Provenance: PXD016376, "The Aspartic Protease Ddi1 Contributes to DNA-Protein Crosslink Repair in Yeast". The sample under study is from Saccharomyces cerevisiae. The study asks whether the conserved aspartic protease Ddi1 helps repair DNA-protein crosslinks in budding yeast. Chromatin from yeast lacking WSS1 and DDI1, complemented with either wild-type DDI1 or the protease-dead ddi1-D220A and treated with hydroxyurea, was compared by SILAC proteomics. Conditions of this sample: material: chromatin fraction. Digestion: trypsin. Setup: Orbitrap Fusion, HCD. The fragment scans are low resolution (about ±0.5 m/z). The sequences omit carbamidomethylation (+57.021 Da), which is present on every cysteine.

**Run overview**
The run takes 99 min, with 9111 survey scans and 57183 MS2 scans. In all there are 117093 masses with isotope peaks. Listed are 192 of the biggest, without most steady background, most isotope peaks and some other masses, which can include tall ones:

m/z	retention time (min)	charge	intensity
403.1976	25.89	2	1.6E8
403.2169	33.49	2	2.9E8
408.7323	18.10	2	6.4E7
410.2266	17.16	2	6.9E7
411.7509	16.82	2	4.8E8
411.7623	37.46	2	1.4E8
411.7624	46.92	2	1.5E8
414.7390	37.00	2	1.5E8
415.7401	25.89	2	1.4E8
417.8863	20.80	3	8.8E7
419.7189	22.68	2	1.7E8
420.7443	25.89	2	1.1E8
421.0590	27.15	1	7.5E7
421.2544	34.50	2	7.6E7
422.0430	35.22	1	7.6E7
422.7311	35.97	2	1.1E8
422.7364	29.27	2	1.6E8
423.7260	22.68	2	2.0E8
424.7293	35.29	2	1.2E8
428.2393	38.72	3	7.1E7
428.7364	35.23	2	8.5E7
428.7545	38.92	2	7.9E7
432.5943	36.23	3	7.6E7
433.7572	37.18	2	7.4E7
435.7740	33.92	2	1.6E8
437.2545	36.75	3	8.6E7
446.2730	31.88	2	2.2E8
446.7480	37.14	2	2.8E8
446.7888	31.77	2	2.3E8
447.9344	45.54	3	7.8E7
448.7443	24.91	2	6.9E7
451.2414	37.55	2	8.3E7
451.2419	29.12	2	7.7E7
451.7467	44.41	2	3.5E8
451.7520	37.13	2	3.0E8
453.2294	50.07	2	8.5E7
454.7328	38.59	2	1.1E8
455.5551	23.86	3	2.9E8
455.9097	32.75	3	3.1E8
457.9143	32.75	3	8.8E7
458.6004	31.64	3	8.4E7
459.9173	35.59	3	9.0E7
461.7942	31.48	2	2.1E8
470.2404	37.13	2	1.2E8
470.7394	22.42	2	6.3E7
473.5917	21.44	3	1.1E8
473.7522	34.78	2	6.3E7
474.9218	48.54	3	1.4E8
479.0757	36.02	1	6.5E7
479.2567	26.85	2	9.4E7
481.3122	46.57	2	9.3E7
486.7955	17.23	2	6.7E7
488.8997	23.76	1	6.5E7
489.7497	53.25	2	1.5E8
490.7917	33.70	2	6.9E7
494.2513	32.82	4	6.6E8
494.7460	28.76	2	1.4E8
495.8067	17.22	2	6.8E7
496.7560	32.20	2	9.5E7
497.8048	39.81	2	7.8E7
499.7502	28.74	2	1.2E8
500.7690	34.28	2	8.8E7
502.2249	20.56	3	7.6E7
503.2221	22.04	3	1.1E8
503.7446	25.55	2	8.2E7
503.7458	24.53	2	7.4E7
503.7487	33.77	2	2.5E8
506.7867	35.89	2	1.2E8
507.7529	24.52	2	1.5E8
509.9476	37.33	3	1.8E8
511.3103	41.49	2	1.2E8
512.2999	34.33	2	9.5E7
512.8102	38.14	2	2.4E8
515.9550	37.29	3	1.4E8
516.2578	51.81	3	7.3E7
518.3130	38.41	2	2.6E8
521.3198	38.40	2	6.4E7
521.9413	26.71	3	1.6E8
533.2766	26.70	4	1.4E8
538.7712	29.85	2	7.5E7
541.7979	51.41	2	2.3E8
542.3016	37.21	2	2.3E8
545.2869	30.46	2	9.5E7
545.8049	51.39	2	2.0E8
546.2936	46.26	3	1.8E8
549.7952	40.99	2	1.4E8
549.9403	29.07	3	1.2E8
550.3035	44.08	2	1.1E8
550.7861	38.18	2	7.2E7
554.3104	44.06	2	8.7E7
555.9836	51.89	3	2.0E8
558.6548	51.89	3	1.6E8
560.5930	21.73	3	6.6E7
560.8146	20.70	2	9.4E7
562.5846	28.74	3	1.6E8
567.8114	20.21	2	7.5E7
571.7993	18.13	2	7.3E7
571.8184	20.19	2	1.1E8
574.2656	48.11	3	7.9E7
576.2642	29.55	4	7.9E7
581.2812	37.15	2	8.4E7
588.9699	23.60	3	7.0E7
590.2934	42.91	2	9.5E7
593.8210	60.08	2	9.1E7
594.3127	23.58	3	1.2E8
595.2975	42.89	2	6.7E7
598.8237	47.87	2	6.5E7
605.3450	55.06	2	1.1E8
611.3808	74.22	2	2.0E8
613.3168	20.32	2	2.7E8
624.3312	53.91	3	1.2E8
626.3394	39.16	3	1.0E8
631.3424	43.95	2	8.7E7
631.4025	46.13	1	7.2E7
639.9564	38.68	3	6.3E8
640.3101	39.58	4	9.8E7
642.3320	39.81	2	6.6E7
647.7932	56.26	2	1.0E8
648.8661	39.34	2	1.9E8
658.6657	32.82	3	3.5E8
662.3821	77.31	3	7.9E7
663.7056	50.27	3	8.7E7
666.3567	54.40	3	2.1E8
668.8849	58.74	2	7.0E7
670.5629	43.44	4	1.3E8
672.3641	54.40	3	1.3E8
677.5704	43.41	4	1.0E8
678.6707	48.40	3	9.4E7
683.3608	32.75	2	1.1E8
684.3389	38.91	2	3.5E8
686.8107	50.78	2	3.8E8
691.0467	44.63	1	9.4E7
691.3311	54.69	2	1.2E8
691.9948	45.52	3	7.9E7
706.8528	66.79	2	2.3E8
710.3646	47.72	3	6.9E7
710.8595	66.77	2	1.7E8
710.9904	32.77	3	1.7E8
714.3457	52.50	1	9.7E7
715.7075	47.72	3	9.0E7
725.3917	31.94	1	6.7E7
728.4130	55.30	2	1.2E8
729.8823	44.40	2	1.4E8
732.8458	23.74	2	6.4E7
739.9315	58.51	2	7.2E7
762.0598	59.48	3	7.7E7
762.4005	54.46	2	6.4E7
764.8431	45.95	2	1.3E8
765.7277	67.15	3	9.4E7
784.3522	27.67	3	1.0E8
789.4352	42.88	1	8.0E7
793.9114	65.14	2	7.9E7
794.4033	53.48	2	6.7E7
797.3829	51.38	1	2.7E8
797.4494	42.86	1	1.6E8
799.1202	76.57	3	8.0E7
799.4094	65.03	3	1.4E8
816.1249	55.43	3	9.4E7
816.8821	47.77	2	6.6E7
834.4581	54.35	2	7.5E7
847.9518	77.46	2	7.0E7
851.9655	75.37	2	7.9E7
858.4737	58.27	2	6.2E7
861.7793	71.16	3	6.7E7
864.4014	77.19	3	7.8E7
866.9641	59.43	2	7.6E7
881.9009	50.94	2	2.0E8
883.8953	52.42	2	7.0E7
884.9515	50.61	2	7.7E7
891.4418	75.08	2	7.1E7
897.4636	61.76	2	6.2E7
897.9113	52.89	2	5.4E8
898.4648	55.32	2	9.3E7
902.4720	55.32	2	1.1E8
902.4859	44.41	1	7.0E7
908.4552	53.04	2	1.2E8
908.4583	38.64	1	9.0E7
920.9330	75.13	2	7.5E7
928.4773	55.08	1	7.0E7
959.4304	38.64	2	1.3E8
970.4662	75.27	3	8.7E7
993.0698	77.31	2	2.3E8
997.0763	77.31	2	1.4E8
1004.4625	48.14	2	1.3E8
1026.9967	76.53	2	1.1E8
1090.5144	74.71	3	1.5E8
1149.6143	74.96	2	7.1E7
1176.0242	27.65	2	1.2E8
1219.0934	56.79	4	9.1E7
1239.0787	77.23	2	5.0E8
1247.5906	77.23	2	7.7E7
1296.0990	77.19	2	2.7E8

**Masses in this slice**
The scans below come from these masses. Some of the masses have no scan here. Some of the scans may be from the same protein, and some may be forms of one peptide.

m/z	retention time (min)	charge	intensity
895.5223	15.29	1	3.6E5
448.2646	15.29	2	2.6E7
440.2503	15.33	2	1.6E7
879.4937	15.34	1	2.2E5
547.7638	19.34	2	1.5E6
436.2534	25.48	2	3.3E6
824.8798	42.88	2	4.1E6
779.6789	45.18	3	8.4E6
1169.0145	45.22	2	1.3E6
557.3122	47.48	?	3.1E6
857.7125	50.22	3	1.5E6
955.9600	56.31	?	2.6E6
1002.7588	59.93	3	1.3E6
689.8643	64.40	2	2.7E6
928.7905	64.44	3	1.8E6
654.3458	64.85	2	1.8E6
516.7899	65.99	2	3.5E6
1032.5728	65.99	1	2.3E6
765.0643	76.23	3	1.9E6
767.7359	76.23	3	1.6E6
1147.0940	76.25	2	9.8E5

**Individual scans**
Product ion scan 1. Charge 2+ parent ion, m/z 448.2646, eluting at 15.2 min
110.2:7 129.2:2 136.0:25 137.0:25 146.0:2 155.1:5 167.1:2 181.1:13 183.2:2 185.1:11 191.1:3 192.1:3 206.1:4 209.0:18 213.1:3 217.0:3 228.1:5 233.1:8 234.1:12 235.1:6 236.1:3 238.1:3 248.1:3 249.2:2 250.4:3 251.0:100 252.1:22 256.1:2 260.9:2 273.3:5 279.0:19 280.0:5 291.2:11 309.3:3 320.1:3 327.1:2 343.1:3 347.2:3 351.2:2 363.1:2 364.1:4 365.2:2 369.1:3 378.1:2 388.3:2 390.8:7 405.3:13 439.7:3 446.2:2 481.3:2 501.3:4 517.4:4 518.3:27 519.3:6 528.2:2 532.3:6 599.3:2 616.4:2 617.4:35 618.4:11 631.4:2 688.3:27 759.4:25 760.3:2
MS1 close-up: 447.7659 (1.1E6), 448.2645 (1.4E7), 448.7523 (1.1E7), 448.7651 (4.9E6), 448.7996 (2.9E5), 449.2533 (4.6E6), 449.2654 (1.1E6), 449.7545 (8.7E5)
Interpretation: DYVLNK(+8)K(+8) (99%)
Labelled peaks:
136.0  Imm-Y
137.0  y1-H2O
155.1  y1
251.0  a2
260.9  b2-H2O
273.3  y2-H2O
279.0  b2
291.2  y2
378.1  b3
388.3  y3-NH3
405.3  y3
501.3  y4-NH3
518.3  y4
519.3  y4 isotope
617.4  y5
618.4  y5 isotope

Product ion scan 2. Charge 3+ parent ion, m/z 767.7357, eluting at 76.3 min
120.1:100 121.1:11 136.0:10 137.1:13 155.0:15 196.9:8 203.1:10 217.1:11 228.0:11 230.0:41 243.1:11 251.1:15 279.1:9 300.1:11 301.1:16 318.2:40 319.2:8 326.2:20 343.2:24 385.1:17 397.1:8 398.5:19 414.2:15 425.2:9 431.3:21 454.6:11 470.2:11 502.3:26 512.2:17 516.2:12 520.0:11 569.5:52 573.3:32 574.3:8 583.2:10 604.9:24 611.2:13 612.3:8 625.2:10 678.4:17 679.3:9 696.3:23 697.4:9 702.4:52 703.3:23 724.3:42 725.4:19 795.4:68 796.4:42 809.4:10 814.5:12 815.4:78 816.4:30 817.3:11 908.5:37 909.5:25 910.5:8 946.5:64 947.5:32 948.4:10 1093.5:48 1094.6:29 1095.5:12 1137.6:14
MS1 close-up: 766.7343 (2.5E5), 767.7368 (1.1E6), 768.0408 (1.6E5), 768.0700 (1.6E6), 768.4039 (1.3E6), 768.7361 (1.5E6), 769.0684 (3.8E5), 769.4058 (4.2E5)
Interpretation: VPEVGEIAINDAFMLEAAIYK(+8) (98%)
Labelled peaks:
120.1  Imm-F
136.0  Imm-Y
155.0  y1
300.1  y2-H2O
301.1  y2-NH3
318.2  y2
326.2  b3
397.1  a4
414.2  y3-NH3
425.2  b4
431.3  y3
502.3  y4
569.5  b11 2+
573.3  y5
574.3  y5 isotope
583.2  y10 2+ or a6
604.9  b12 2+
611.2  b6
678.4  b13 2+
696.3  a7
702.4  y6
703.3  y6 isotope
724.3  b7
725.4  b7 isotope
795.4  b8
796.4  b8 isotope
815.4  y7
816.4  y7 isotope
908.5  b9
909.5  b9 isotope
946.5  y8
947.5  y8 isotope
1093.5  y9
1094.6  y9 isotope
1137.6  b11

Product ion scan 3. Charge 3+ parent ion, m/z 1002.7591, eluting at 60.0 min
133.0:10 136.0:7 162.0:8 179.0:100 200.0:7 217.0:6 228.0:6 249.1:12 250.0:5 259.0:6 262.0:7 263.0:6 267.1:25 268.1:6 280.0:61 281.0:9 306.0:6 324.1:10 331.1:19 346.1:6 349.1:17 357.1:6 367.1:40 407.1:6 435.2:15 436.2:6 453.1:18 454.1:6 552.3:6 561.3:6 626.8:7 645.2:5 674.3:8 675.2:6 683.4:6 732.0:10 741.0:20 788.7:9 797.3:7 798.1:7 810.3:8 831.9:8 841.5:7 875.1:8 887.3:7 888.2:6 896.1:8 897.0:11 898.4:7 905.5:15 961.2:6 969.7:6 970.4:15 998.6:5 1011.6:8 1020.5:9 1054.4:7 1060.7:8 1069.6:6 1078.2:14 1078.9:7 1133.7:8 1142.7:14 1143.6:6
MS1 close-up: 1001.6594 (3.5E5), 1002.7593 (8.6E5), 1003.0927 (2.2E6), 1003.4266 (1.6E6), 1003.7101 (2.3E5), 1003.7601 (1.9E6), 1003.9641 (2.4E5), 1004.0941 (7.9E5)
Interpretation: EHGEPLFSSHMLDLSEETDEENISTC (99%)
Labelled peaks:
179.0  y1
249.1  b2-H2O
262.0  y2-H2O
267.1  b2
280.0  y2
306.0  b3-H2O
324.1  b3
349.1  y3-H2O
367.1  y3
435.2  b4-H2O
436.2  b4-H2O isotope
453.1  b4
454.1  b4 isotope
626.8  b11 2+
645.2  b6-H2O
683.4  b12 2+
732.0  b13-H2O 2+
741.0  b13 2+
797.3  b14 2+
810.3  b7
831.9  b15-H2O 2+
905.5  b16 2+
1011.6  b18-H2O 2+
1020.5  b18 2+
1078.2  b19 2+
1133.7  b20-H2O 2+
1142.7  b20 2+

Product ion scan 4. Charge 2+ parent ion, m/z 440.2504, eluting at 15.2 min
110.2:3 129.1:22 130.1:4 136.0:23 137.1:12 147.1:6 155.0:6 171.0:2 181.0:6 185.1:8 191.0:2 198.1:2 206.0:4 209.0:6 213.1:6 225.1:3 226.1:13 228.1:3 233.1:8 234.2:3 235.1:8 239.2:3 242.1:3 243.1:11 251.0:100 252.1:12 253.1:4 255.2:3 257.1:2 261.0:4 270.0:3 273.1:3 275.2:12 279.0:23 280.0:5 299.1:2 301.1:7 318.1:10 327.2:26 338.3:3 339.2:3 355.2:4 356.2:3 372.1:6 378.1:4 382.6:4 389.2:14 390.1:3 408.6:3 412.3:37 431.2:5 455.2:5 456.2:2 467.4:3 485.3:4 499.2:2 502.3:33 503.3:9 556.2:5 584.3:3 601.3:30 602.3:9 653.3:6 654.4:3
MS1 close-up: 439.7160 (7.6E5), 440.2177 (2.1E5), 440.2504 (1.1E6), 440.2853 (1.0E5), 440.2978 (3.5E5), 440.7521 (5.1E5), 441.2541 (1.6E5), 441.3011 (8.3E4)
Relative to scan 1, the neutral mass is about 16.03 Da lighter. The peaks in common include scan 1's b2 and b3. Shifted by that mass: that scan's y2 to 275.2, y3 to 389.2, y4 to 502.3, y5 to 601.3.
Interpretation: DYVLNKK (99%)
Labelled peaks:
129.1  y1-H2O
136.0  Imm-Y
147.1  y1
251.0  a2
261.0  b2-H2O
275.2  y2
279.0  b2
378.1  b3
389.2  y3
390.1  y3 isotope
485.3  y4-NH3
502.3  y4
503.3  y4 isotope
584.3  y5-NH3
601.3  y5
602.3  y5 isotope

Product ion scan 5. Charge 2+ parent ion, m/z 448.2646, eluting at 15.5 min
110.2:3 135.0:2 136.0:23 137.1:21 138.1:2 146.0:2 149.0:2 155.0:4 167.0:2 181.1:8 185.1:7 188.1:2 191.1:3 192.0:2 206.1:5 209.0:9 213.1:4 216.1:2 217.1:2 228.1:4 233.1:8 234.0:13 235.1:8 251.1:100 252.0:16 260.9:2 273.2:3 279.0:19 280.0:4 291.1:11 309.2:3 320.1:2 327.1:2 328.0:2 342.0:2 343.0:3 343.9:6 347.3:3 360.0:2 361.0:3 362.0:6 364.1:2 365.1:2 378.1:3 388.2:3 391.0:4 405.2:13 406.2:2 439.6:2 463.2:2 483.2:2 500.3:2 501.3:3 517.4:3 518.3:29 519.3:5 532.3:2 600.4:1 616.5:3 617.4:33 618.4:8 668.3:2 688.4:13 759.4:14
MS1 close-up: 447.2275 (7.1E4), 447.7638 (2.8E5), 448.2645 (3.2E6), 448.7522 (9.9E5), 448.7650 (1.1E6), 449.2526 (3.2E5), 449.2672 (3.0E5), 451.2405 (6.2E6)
Same precursor as scan 1 and at about the same time. The peaks in common include scan 1's b2, b3, y1, y2, y3, y4 and y5.
Interpretation: DYVLNK(+8)K(+8) (99%)
Labelled peaks:
136.0  Imm-Y
155.0  y1
251.1  a2
273.2  y2-H2O
279.0  b2
291.1  y2
309.2  y5 2+
378.1  b3
388.2  y3-NH3
405.2  y3
406.2  y3 isotope
501.3  y4-NH3
518.3  y4
519.3  y4 isotope
617.4  y5
618.4  y5 isotope

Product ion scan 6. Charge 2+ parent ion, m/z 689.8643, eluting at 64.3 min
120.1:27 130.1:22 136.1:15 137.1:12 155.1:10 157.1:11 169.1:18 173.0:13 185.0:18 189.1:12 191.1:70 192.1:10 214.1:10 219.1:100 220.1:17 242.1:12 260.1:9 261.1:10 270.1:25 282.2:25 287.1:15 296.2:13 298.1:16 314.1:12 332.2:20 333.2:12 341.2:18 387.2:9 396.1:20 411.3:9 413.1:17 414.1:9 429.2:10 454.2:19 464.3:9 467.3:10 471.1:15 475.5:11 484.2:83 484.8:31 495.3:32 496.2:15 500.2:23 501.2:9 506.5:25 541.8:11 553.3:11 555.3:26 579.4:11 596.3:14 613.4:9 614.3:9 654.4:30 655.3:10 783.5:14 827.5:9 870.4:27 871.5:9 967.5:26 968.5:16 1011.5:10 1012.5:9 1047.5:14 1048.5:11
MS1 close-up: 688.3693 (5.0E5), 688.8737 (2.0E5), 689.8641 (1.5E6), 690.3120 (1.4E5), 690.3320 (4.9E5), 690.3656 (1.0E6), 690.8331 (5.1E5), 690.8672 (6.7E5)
Interpretation: FAIPAINVTSSSTA (99%)
Labelled peaks:
191.1  y2 or a2
219.1  b2
314.1  b3-H2O
332.2  b3
411.3  b4-H2O
429.2  b4
500.2  b5
501.2  b5 isotope
553.3  y6
613.4  b6
1047.5  y11
1048.5  y11 isotope

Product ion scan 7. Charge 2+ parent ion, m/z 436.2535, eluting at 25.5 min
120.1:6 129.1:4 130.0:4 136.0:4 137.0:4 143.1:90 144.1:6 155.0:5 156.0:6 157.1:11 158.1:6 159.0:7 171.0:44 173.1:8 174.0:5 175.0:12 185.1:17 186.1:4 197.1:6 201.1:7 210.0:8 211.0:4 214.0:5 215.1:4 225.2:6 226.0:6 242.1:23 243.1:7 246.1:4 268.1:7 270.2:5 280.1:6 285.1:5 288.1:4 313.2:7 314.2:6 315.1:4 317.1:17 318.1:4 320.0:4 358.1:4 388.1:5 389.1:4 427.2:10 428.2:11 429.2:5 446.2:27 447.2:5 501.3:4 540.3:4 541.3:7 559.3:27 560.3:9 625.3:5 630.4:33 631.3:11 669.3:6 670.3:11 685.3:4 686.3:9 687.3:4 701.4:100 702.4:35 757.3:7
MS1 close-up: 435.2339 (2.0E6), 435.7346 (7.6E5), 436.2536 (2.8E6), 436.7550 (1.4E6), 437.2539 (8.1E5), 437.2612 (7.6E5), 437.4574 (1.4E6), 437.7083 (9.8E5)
Interpretation: AVAALEAAR (99%)
Labelled peaks:
143.1  a2
157.1  y1-H2O
171.0  b2
175.0  y1
214.0  a3
242.1  b3
246.1  y2
313.2  b4
317.1  y3
427.2  parent-H2O 2+
446.2  y4
447.2  y4 isotope
541.3  y5-H2O
559.3  y5
560.3  y5 isotope
630.4  y6
631.3  y6 isotope
701.4  y7
702.4  y7 isotope

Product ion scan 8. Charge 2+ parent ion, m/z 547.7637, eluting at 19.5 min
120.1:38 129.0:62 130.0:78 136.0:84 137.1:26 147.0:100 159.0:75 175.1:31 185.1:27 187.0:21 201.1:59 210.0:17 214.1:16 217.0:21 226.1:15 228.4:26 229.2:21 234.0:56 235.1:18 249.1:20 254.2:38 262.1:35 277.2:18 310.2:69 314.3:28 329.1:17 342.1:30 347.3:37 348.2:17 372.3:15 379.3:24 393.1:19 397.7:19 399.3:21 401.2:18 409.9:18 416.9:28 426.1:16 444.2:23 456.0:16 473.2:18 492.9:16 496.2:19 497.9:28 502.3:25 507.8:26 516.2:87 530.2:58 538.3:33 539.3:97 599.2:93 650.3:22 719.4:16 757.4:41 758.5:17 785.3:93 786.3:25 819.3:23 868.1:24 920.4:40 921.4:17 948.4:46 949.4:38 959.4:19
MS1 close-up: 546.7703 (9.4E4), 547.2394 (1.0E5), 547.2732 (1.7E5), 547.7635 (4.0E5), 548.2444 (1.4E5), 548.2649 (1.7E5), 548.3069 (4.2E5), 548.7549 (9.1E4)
Interpretation: RGQPCWYK (99%)
Labelled peaks:
129.0  a1 or y1-H2O
136.0  Imm-Y
147.0  y1
159.0  Imm-W
214.1  b2
310.2  y2
314.3  a3
342.1  b3
496.2  y3
599.2  b5
785.3  b6
786.3  b6 isotope
948.4  b7

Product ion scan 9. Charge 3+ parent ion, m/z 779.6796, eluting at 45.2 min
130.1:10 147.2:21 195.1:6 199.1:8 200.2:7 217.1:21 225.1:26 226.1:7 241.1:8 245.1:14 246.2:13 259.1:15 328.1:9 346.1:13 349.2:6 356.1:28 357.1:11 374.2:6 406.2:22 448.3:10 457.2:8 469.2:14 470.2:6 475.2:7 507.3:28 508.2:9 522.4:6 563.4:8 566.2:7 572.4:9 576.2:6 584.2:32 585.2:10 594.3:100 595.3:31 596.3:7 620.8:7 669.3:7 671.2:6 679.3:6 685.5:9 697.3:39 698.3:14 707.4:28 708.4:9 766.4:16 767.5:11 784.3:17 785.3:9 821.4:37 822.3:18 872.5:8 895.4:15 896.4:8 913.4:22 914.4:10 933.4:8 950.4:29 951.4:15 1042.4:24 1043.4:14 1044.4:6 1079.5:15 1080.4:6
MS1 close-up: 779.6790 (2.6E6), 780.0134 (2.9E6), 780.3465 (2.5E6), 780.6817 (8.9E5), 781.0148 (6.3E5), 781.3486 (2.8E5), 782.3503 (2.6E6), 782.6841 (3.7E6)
Interpretation: SHMLDLSEETDEENISTCVK (99%)
Labelled peaks:
130.1  y1-NH3
147.2  y1
225.1  b2
328.1  a3
349.2  b6 2+
356.1  b3
406.2  y3
457.2  b8 2+
469.2  b4
470.2  b4 isotope
507.3  y4
508.2  y4 isotope
563.4  b10-H2O 2+
566.2  b5-H2O
572.4  b10 2+
576.2  y5-H2O
584.2  b5
585.2  b5 isotope
594.3  y5
595.3  y5 isotope
620.8  b11-H2O 2+
669.3  a6
679.3  b6-H2O
685.5  b12-H2O 2+
697.3  b6
698.3  b6 isotope
707.4  y6
708.4  y6 isotope
766.4  b7-H2O
784.3  b7
785.3  b7 isotope
821.4  y7
822.3  y7 isotope
872.5  b15 2+
895.4  b8-H2O
896.4  b8-H2O isotope
913.4  b8
914.4  b8 isotope
950.4  y8
951.4  y8 isotope
1042.4  b9
1043.4  b9 isotope
1079.5  y9
1080.4  y9 isotope

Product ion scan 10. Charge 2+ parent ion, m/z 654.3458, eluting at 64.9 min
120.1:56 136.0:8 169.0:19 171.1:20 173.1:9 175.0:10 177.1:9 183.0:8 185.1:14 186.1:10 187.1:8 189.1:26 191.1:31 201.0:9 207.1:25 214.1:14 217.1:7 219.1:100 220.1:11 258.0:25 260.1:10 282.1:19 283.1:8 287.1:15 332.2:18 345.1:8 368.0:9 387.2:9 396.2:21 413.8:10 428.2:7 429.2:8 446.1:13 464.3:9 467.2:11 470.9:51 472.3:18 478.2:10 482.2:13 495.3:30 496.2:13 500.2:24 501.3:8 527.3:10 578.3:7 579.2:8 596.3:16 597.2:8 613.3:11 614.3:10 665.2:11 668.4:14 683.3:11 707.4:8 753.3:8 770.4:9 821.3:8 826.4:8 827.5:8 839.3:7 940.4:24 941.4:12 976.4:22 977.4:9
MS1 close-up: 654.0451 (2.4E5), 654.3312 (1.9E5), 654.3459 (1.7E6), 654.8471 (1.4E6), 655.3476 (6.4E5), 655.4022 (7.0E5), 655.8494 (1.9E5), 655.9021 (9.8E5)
Compared with scan 6, the neutral mass is about 71.04 Da lighter. The peaks in common include scan 6's b2, b3, b4, b5 and b6. Moved by the same mass: that scan's y6 to 482.2 (y5 here), y11 to 976.4 (y10 here).
Interpretation: FAIPAINVTSSST (99%)
Labelled peaks:
189.1  y2-H2O
191.1  a2
201.0  b2-H2O
207.1  y2
219.1  b2
332.2  b3
429.2  b4
472.3  a5
482.2  y5
500.2  b5
501.3  b5 isotope
613.3  b6
826.4  b8
976.4  y10
977.4  y10 isotope

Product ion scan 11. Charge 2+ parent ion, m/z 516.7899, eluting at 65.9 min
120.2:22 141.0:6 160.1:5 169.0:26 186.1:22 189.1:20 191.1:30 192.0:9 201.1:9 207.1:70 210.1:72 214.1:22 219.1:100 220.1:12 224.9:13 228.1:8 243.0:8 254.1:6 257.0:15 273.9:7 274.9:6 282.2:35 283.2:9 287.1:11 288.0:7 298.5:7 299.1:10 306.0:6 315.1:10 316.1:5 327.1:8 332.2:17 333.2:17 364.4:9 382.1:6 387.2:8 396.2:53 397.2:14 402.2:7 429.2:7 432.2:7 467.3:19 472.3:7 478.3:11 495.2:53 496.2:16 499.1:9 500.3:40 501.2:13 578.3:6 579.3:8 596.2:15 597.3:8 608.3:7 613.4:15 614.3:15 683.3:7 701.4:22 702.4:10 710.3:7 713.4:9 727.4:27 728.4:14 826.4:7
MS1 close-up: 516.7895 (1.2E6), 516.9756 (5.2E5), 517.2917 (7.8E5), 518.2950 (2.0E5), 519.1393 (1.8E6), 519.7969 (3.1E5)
Compared with scan 10, the neutral mass is about 275.11 Da lighter. Shared peaks include that scan's b2, b3, b4, b5, b6 and b8. Moved by the same mass: that scan's y5 to 207.1 (y2 here), y10 to 701.4 (y7 here).
Interpretation: FAIPAINVTS (99%)
Labelled peaks:
189.1  y2-H2O
191.1  a2
201.1  b2-H2O
207.1  y2
219.1  b2
332.2  b3
402.2  y4-H2O
429.2  b4
472.3  a5
500.3  b5
501.2  b5 isotope
613.4  b6
683.3  y7-H2O
701.4  y7
702.4  y7 isotope
710.3  b7-NH3
727.4  b7
728.4  b7 isotope
826.4  b8

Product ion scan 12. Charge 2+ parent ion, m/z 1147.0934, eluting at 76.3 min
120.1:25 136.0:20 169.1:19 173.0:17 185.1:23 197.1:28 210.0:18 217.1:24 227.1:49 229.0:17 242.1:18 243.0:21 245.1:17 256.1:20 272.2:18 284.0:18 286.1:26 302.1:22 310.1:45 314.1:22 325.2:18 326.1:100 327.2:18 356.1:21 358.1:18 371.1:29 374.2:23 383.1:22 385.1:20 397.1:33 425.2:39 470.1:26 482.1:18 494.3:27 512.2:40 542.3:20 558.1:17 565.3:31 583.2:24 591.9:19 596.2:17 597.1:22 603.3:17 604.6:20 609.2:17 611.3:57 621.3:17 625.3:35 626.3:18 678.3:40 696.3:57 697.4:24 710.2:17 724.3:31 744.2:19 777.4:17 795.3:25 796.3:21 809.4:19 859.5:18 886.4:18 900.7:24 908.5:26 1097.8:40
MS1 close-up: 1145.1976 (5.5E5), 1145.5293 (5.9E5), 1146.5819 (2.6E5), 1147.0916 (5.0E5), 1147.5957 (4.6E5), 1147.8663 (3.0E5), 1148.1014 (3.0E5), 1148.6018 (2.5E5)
Relative to scan 2, this peptide measures about 8.01 Da lighter. Recurring here: scan 2's b3, b4, b6, b7, b8 and b9. Shifted by that mass: scan 2's y2 to 310.1, y4 to 494.3, y5 to 565.3.
Interpretation: VPEVGEIAINDAFMLEAAIYK (99%)
Labelled peaks:
120.1  Imm-F
136.0  Imm-Y
169.1  a2
197.1  b2
310.1  y2
326.1  b3
425.2  b4
482.1  b5
494.3  y4
565.3  y5
583.2  a6
611.3  b6
696.3  a7
724.3  b7
777.4  b8-H2O
795.3  b8
908.5  b9
1097.8  y20 2+

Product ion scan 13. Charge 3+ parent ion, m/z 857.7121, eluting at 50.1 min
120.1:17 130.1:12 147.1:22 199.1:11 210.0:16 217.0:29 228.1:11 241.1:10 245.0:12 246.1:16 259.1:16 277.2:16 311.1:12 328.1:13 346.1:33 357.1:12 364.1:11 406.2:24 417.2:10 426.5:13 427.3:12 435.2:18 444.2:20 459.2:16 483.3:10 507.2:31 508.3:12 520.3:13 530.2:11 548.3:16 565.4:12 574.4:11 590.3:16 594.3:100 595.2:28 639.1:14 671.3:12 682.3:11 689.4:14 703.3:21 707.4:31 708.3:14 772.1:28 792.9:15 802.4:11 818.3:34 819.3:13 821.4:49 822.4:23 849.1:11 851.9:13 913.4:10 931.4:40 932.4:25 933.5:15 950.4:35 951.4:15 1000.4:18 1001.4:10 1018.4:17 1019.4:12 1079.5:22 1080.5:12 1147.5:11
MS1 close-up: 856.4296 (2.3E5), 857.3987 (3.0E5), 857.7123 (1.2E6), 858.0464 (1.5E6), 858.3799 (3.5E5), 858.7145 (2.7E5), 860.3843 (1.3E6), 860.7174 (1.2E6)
Relative to scan 9, this peptide measures about 234.10 Da heavier. Recurring here: that scan's y1, y3, y4, y5, y6, y7, y8 and y9. Moved by the same mass: scan 9's b2 to 459.2 (b4 here), b3 to 590.3 (b5 here), b4 to 703.3 (b6 here), b5 to 818.3 (b7 here), b6 to 931.4 (b8 here).
Interpretation: FSSHMLDLSEETDEENISTCVK (99%)
Labelled peaks:
120.1  Imm-F
130.1  y1-NH3
147.1  y1
217.0  b2-H2O
246.1  y2
406.2  y3
459.2  b4
507.2  y4
508.3  y4 isotope
574.4  b10 2+
590.3  b5
594.3  y5
595.2  y5 isotope
689.4  b12 2+ or y6-H2O
703.3  b6
707.4  y6
708.3  y6 isotope
802.4  b14-H2O 2+
818.3  b7
819.3  b7 isotope
821.4  y7
822.4  y7 isotope
851.9  parent-H2O 3+
913.4  b8-H2O
931.4  b8
950.4  y8
951.4  y8 isotope
1018.4  b9
1019.4  b9 isotope
1079.5  y9
1080.5  y9 isotope
1147.5  b10

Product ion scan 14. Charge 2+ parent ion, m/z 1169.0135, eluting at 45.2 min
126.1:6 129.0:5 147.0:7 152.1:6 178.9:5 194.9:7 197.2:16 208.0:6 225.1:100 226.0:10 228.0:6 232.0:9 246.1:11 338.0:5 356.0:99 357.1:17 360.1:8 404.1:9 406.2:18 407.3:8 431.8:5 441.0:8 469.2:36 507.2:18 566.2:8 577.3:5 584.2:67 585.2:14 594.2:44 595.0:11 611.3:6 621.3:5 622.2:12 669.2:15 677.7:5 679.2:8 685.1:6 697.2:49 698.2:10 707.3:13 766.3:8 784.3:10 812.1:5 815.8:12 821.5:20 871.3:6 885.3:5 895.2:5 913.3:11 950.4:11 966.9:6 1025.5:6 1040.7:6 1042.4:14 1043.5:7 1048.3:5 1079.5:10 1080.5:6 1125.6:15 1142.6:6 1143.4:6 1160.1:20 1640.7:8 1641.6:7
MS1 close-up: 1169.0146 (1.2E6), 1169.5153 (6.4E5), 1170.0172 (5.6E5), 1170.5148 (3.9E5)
The same neutral mass as scan 9, in a different charge state and at about the same time. Shared peaks include scan 9's y1, y3, y4, y5, y6, y7, y8 and y9.
Interpretation: SHMLDLSEETDEENISTCVK (99%)
Labelled peaks:
129.0  y1-H2O
147.0  y1
197.2  a2
208.0  b2-NH3
225.1  b2
246.1  y2
338.0  b3-H2O
356.0  b3
357.1  b3 isotope
406.2  y3
469.2  b4
507.2  y4
566.2  b5-H2O
577.3  y5-NH3
584.2  b5
585.2  b5 isotope
594.2  y5
669.2  a6
679.2  b6-H2O
697.2  b6
698.2  b6 isotope
707.3  y6
766.3  b7-H2O
784.3  b7
815.8  b14 2+
821.5  y7
885.3  a8
895.2  b8-H2O
913.3  b8
950.4  y8
1042.4  b9
1043.5  b9 isotope
1079.5  y9
1080.5  y9 isotope
1125.6  y19 2+ or b10-H2O
1143.4  b10
1160.1  parent-H2O 2+
1640.7  y14
1641.6  y14 isotope

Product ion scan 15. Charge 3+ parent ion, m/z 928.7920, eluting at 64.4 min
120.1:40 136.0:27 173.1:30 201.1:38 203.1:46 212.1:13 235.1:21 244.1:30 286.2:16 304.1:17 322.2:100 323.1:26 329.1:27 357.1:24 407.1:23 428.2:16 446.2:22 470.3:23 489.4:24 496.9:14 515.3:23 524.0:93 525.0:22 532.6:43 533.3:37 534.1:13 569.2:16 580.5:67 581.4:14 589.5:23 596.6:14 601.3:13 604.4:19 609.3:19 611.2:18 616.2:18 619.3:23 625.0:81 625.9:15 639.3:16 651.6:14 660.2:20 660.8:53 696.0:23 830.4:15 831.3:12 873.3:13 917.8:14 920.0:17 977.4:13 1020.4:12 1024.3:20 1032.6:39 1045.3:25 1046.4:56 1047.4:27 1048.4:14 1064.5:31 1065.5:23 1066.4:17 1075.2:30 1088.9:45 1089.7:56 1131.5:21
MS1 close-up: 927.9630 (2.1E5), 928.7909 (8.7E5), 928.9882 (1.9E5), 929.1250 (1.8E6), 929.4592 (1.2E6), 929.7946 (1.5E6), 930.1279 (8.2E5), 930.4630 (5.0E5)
Interpretation: ALHPISPNFSIAAAFGNCHGLYAGDIA (99%)
Labelled peaks:
120.1  Imm-F
136.0  Imm-Y
203.1  y2
304.1  b3-H2O
322.2  b3
357.1  y4-H2O
428.2  y5-H2O
446.2  y5
489.4  b9 2+
533.3  b10 2+
589.5  b11 2+
601.3  b6-H2O
609.3  y6
619.3  b6
625.0  b12 2+
660.8  b13 2+
696.0  b14 2+
830.4  b8
977.4  b9
1046.4  b10-H2O
1047.4  b10-H2O isotope
1064.5  b10
1065.5  b10 isotope
1088.9  b21 2+

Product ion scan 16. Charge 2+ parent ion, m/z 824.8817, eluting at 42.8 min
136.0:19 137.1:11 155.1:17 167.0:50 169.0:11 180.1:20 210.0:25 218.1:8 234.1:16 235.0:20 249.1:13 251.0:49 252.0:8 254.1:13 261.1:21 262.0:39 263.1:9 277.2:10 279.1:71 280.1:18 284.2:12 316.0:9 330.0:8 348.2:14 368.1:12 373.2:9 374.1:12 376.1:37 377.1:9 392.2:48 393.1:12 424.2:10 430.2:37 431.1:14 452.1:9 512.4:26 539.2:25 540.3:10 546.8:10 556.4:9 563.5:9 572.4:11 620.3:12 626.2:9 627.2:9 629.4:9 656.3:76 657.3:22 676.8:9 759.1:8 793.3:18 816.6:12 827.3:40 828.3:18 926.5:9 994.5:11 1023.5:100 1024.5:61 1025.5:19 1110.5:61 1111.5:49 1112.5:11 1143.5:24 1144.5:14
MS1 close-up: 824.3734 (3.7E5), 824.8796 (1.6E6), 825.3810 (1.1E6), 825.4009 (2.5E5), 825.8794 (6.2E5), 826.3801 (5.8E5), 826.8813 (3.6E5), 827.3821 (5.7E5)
Interpretation: DYIM(ox)SPVGNPEGPEK (99%)
Labelled peaks:
136.0  Imm-Y
251.0  a2
261.1  b2-H2O
279.1  b2
373.2  y3
374.1  b3-H2O
392.2  b3
393.1  b3 isotope
430.2  y4
431.1  y4 isotope
512.4  y10 2+
539.2  b4
540.3  b4 isotope
626.2  b5
629.4  y12 2+
656.3  y6
657.3  y6 isotope
827.3  y8
828.3  y8 isotope
926.5  y9
1023.5  y10
1024.5  y10 isotope
1110.5  y11
1111.5  y11 isotope

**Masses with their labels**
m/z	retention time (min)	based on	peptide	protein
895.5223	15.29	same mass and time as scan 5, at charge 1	DYVLNK(+8)K(+8)	FBA1
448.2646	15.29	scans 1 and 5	DYVLNK(+8)K(+8)	FBA1
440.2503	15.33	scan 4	DYVLNKK	FBA1
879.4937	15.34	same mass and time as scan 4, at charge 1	DYVLNKK	FBA1
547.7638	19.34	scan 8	RGQPCWYK	ERG20
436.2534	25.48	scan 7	AVAALEAAR	FBA1
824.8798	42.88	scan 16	DYIM(ox)SPVGNPEGPEK	FBA1
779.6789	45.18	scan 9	SHMLDLSEETDEENISTCVK	FBA1
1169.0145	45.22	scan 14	SHMLDLSEETDEENISTCVK	FBA1
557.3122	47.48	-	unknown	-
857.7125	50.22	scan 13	FSSHMLDLSEETDEENISTCVK	FBA1
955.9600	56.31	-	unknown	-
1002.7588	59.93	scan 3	EHGEPLFSSHMLDLSEETDEENISTC	FBA1
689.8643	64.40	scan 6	FAIPAINVTSSSTA	FBA1
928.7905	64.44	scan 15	ALHPISPNFSIAAAFGNCHGLYAGDIA	FBA1
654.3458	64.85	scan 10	FAIPAINVTSSST	FBA1
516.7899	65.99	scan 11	FAIPAINVTS	FBA1
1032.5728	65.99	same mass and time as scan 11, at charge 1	FAIPAINVTS	FBA1
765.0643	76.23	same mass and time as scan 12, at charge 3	VPEVGEIAINDAFMLEAAIYK	ERG20
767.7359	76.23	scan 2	VPEVGEIAINDAFMLEAAIYK(+8)	ERG20
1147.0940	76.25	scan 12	VPEVGEIAINDAFMLEAAIYK	ERG20

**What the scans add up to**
- Scans 1, 3, 4, 5, 6, 7, 9, 10, 11, 13, 14, 15 and 16: 10 peptides of Fructose-bisphosphate aldolase (FBA1, P14540). These scans cover residues 31-52, 133-160, 209-235 and 302-323 of its 359 residues.
- Scans 2, 8 and 12: 2 peptides of Farnesyl pyrophosphate synthase (ERG20, P08524). These scans cover residues 110-138 of its 352 residues.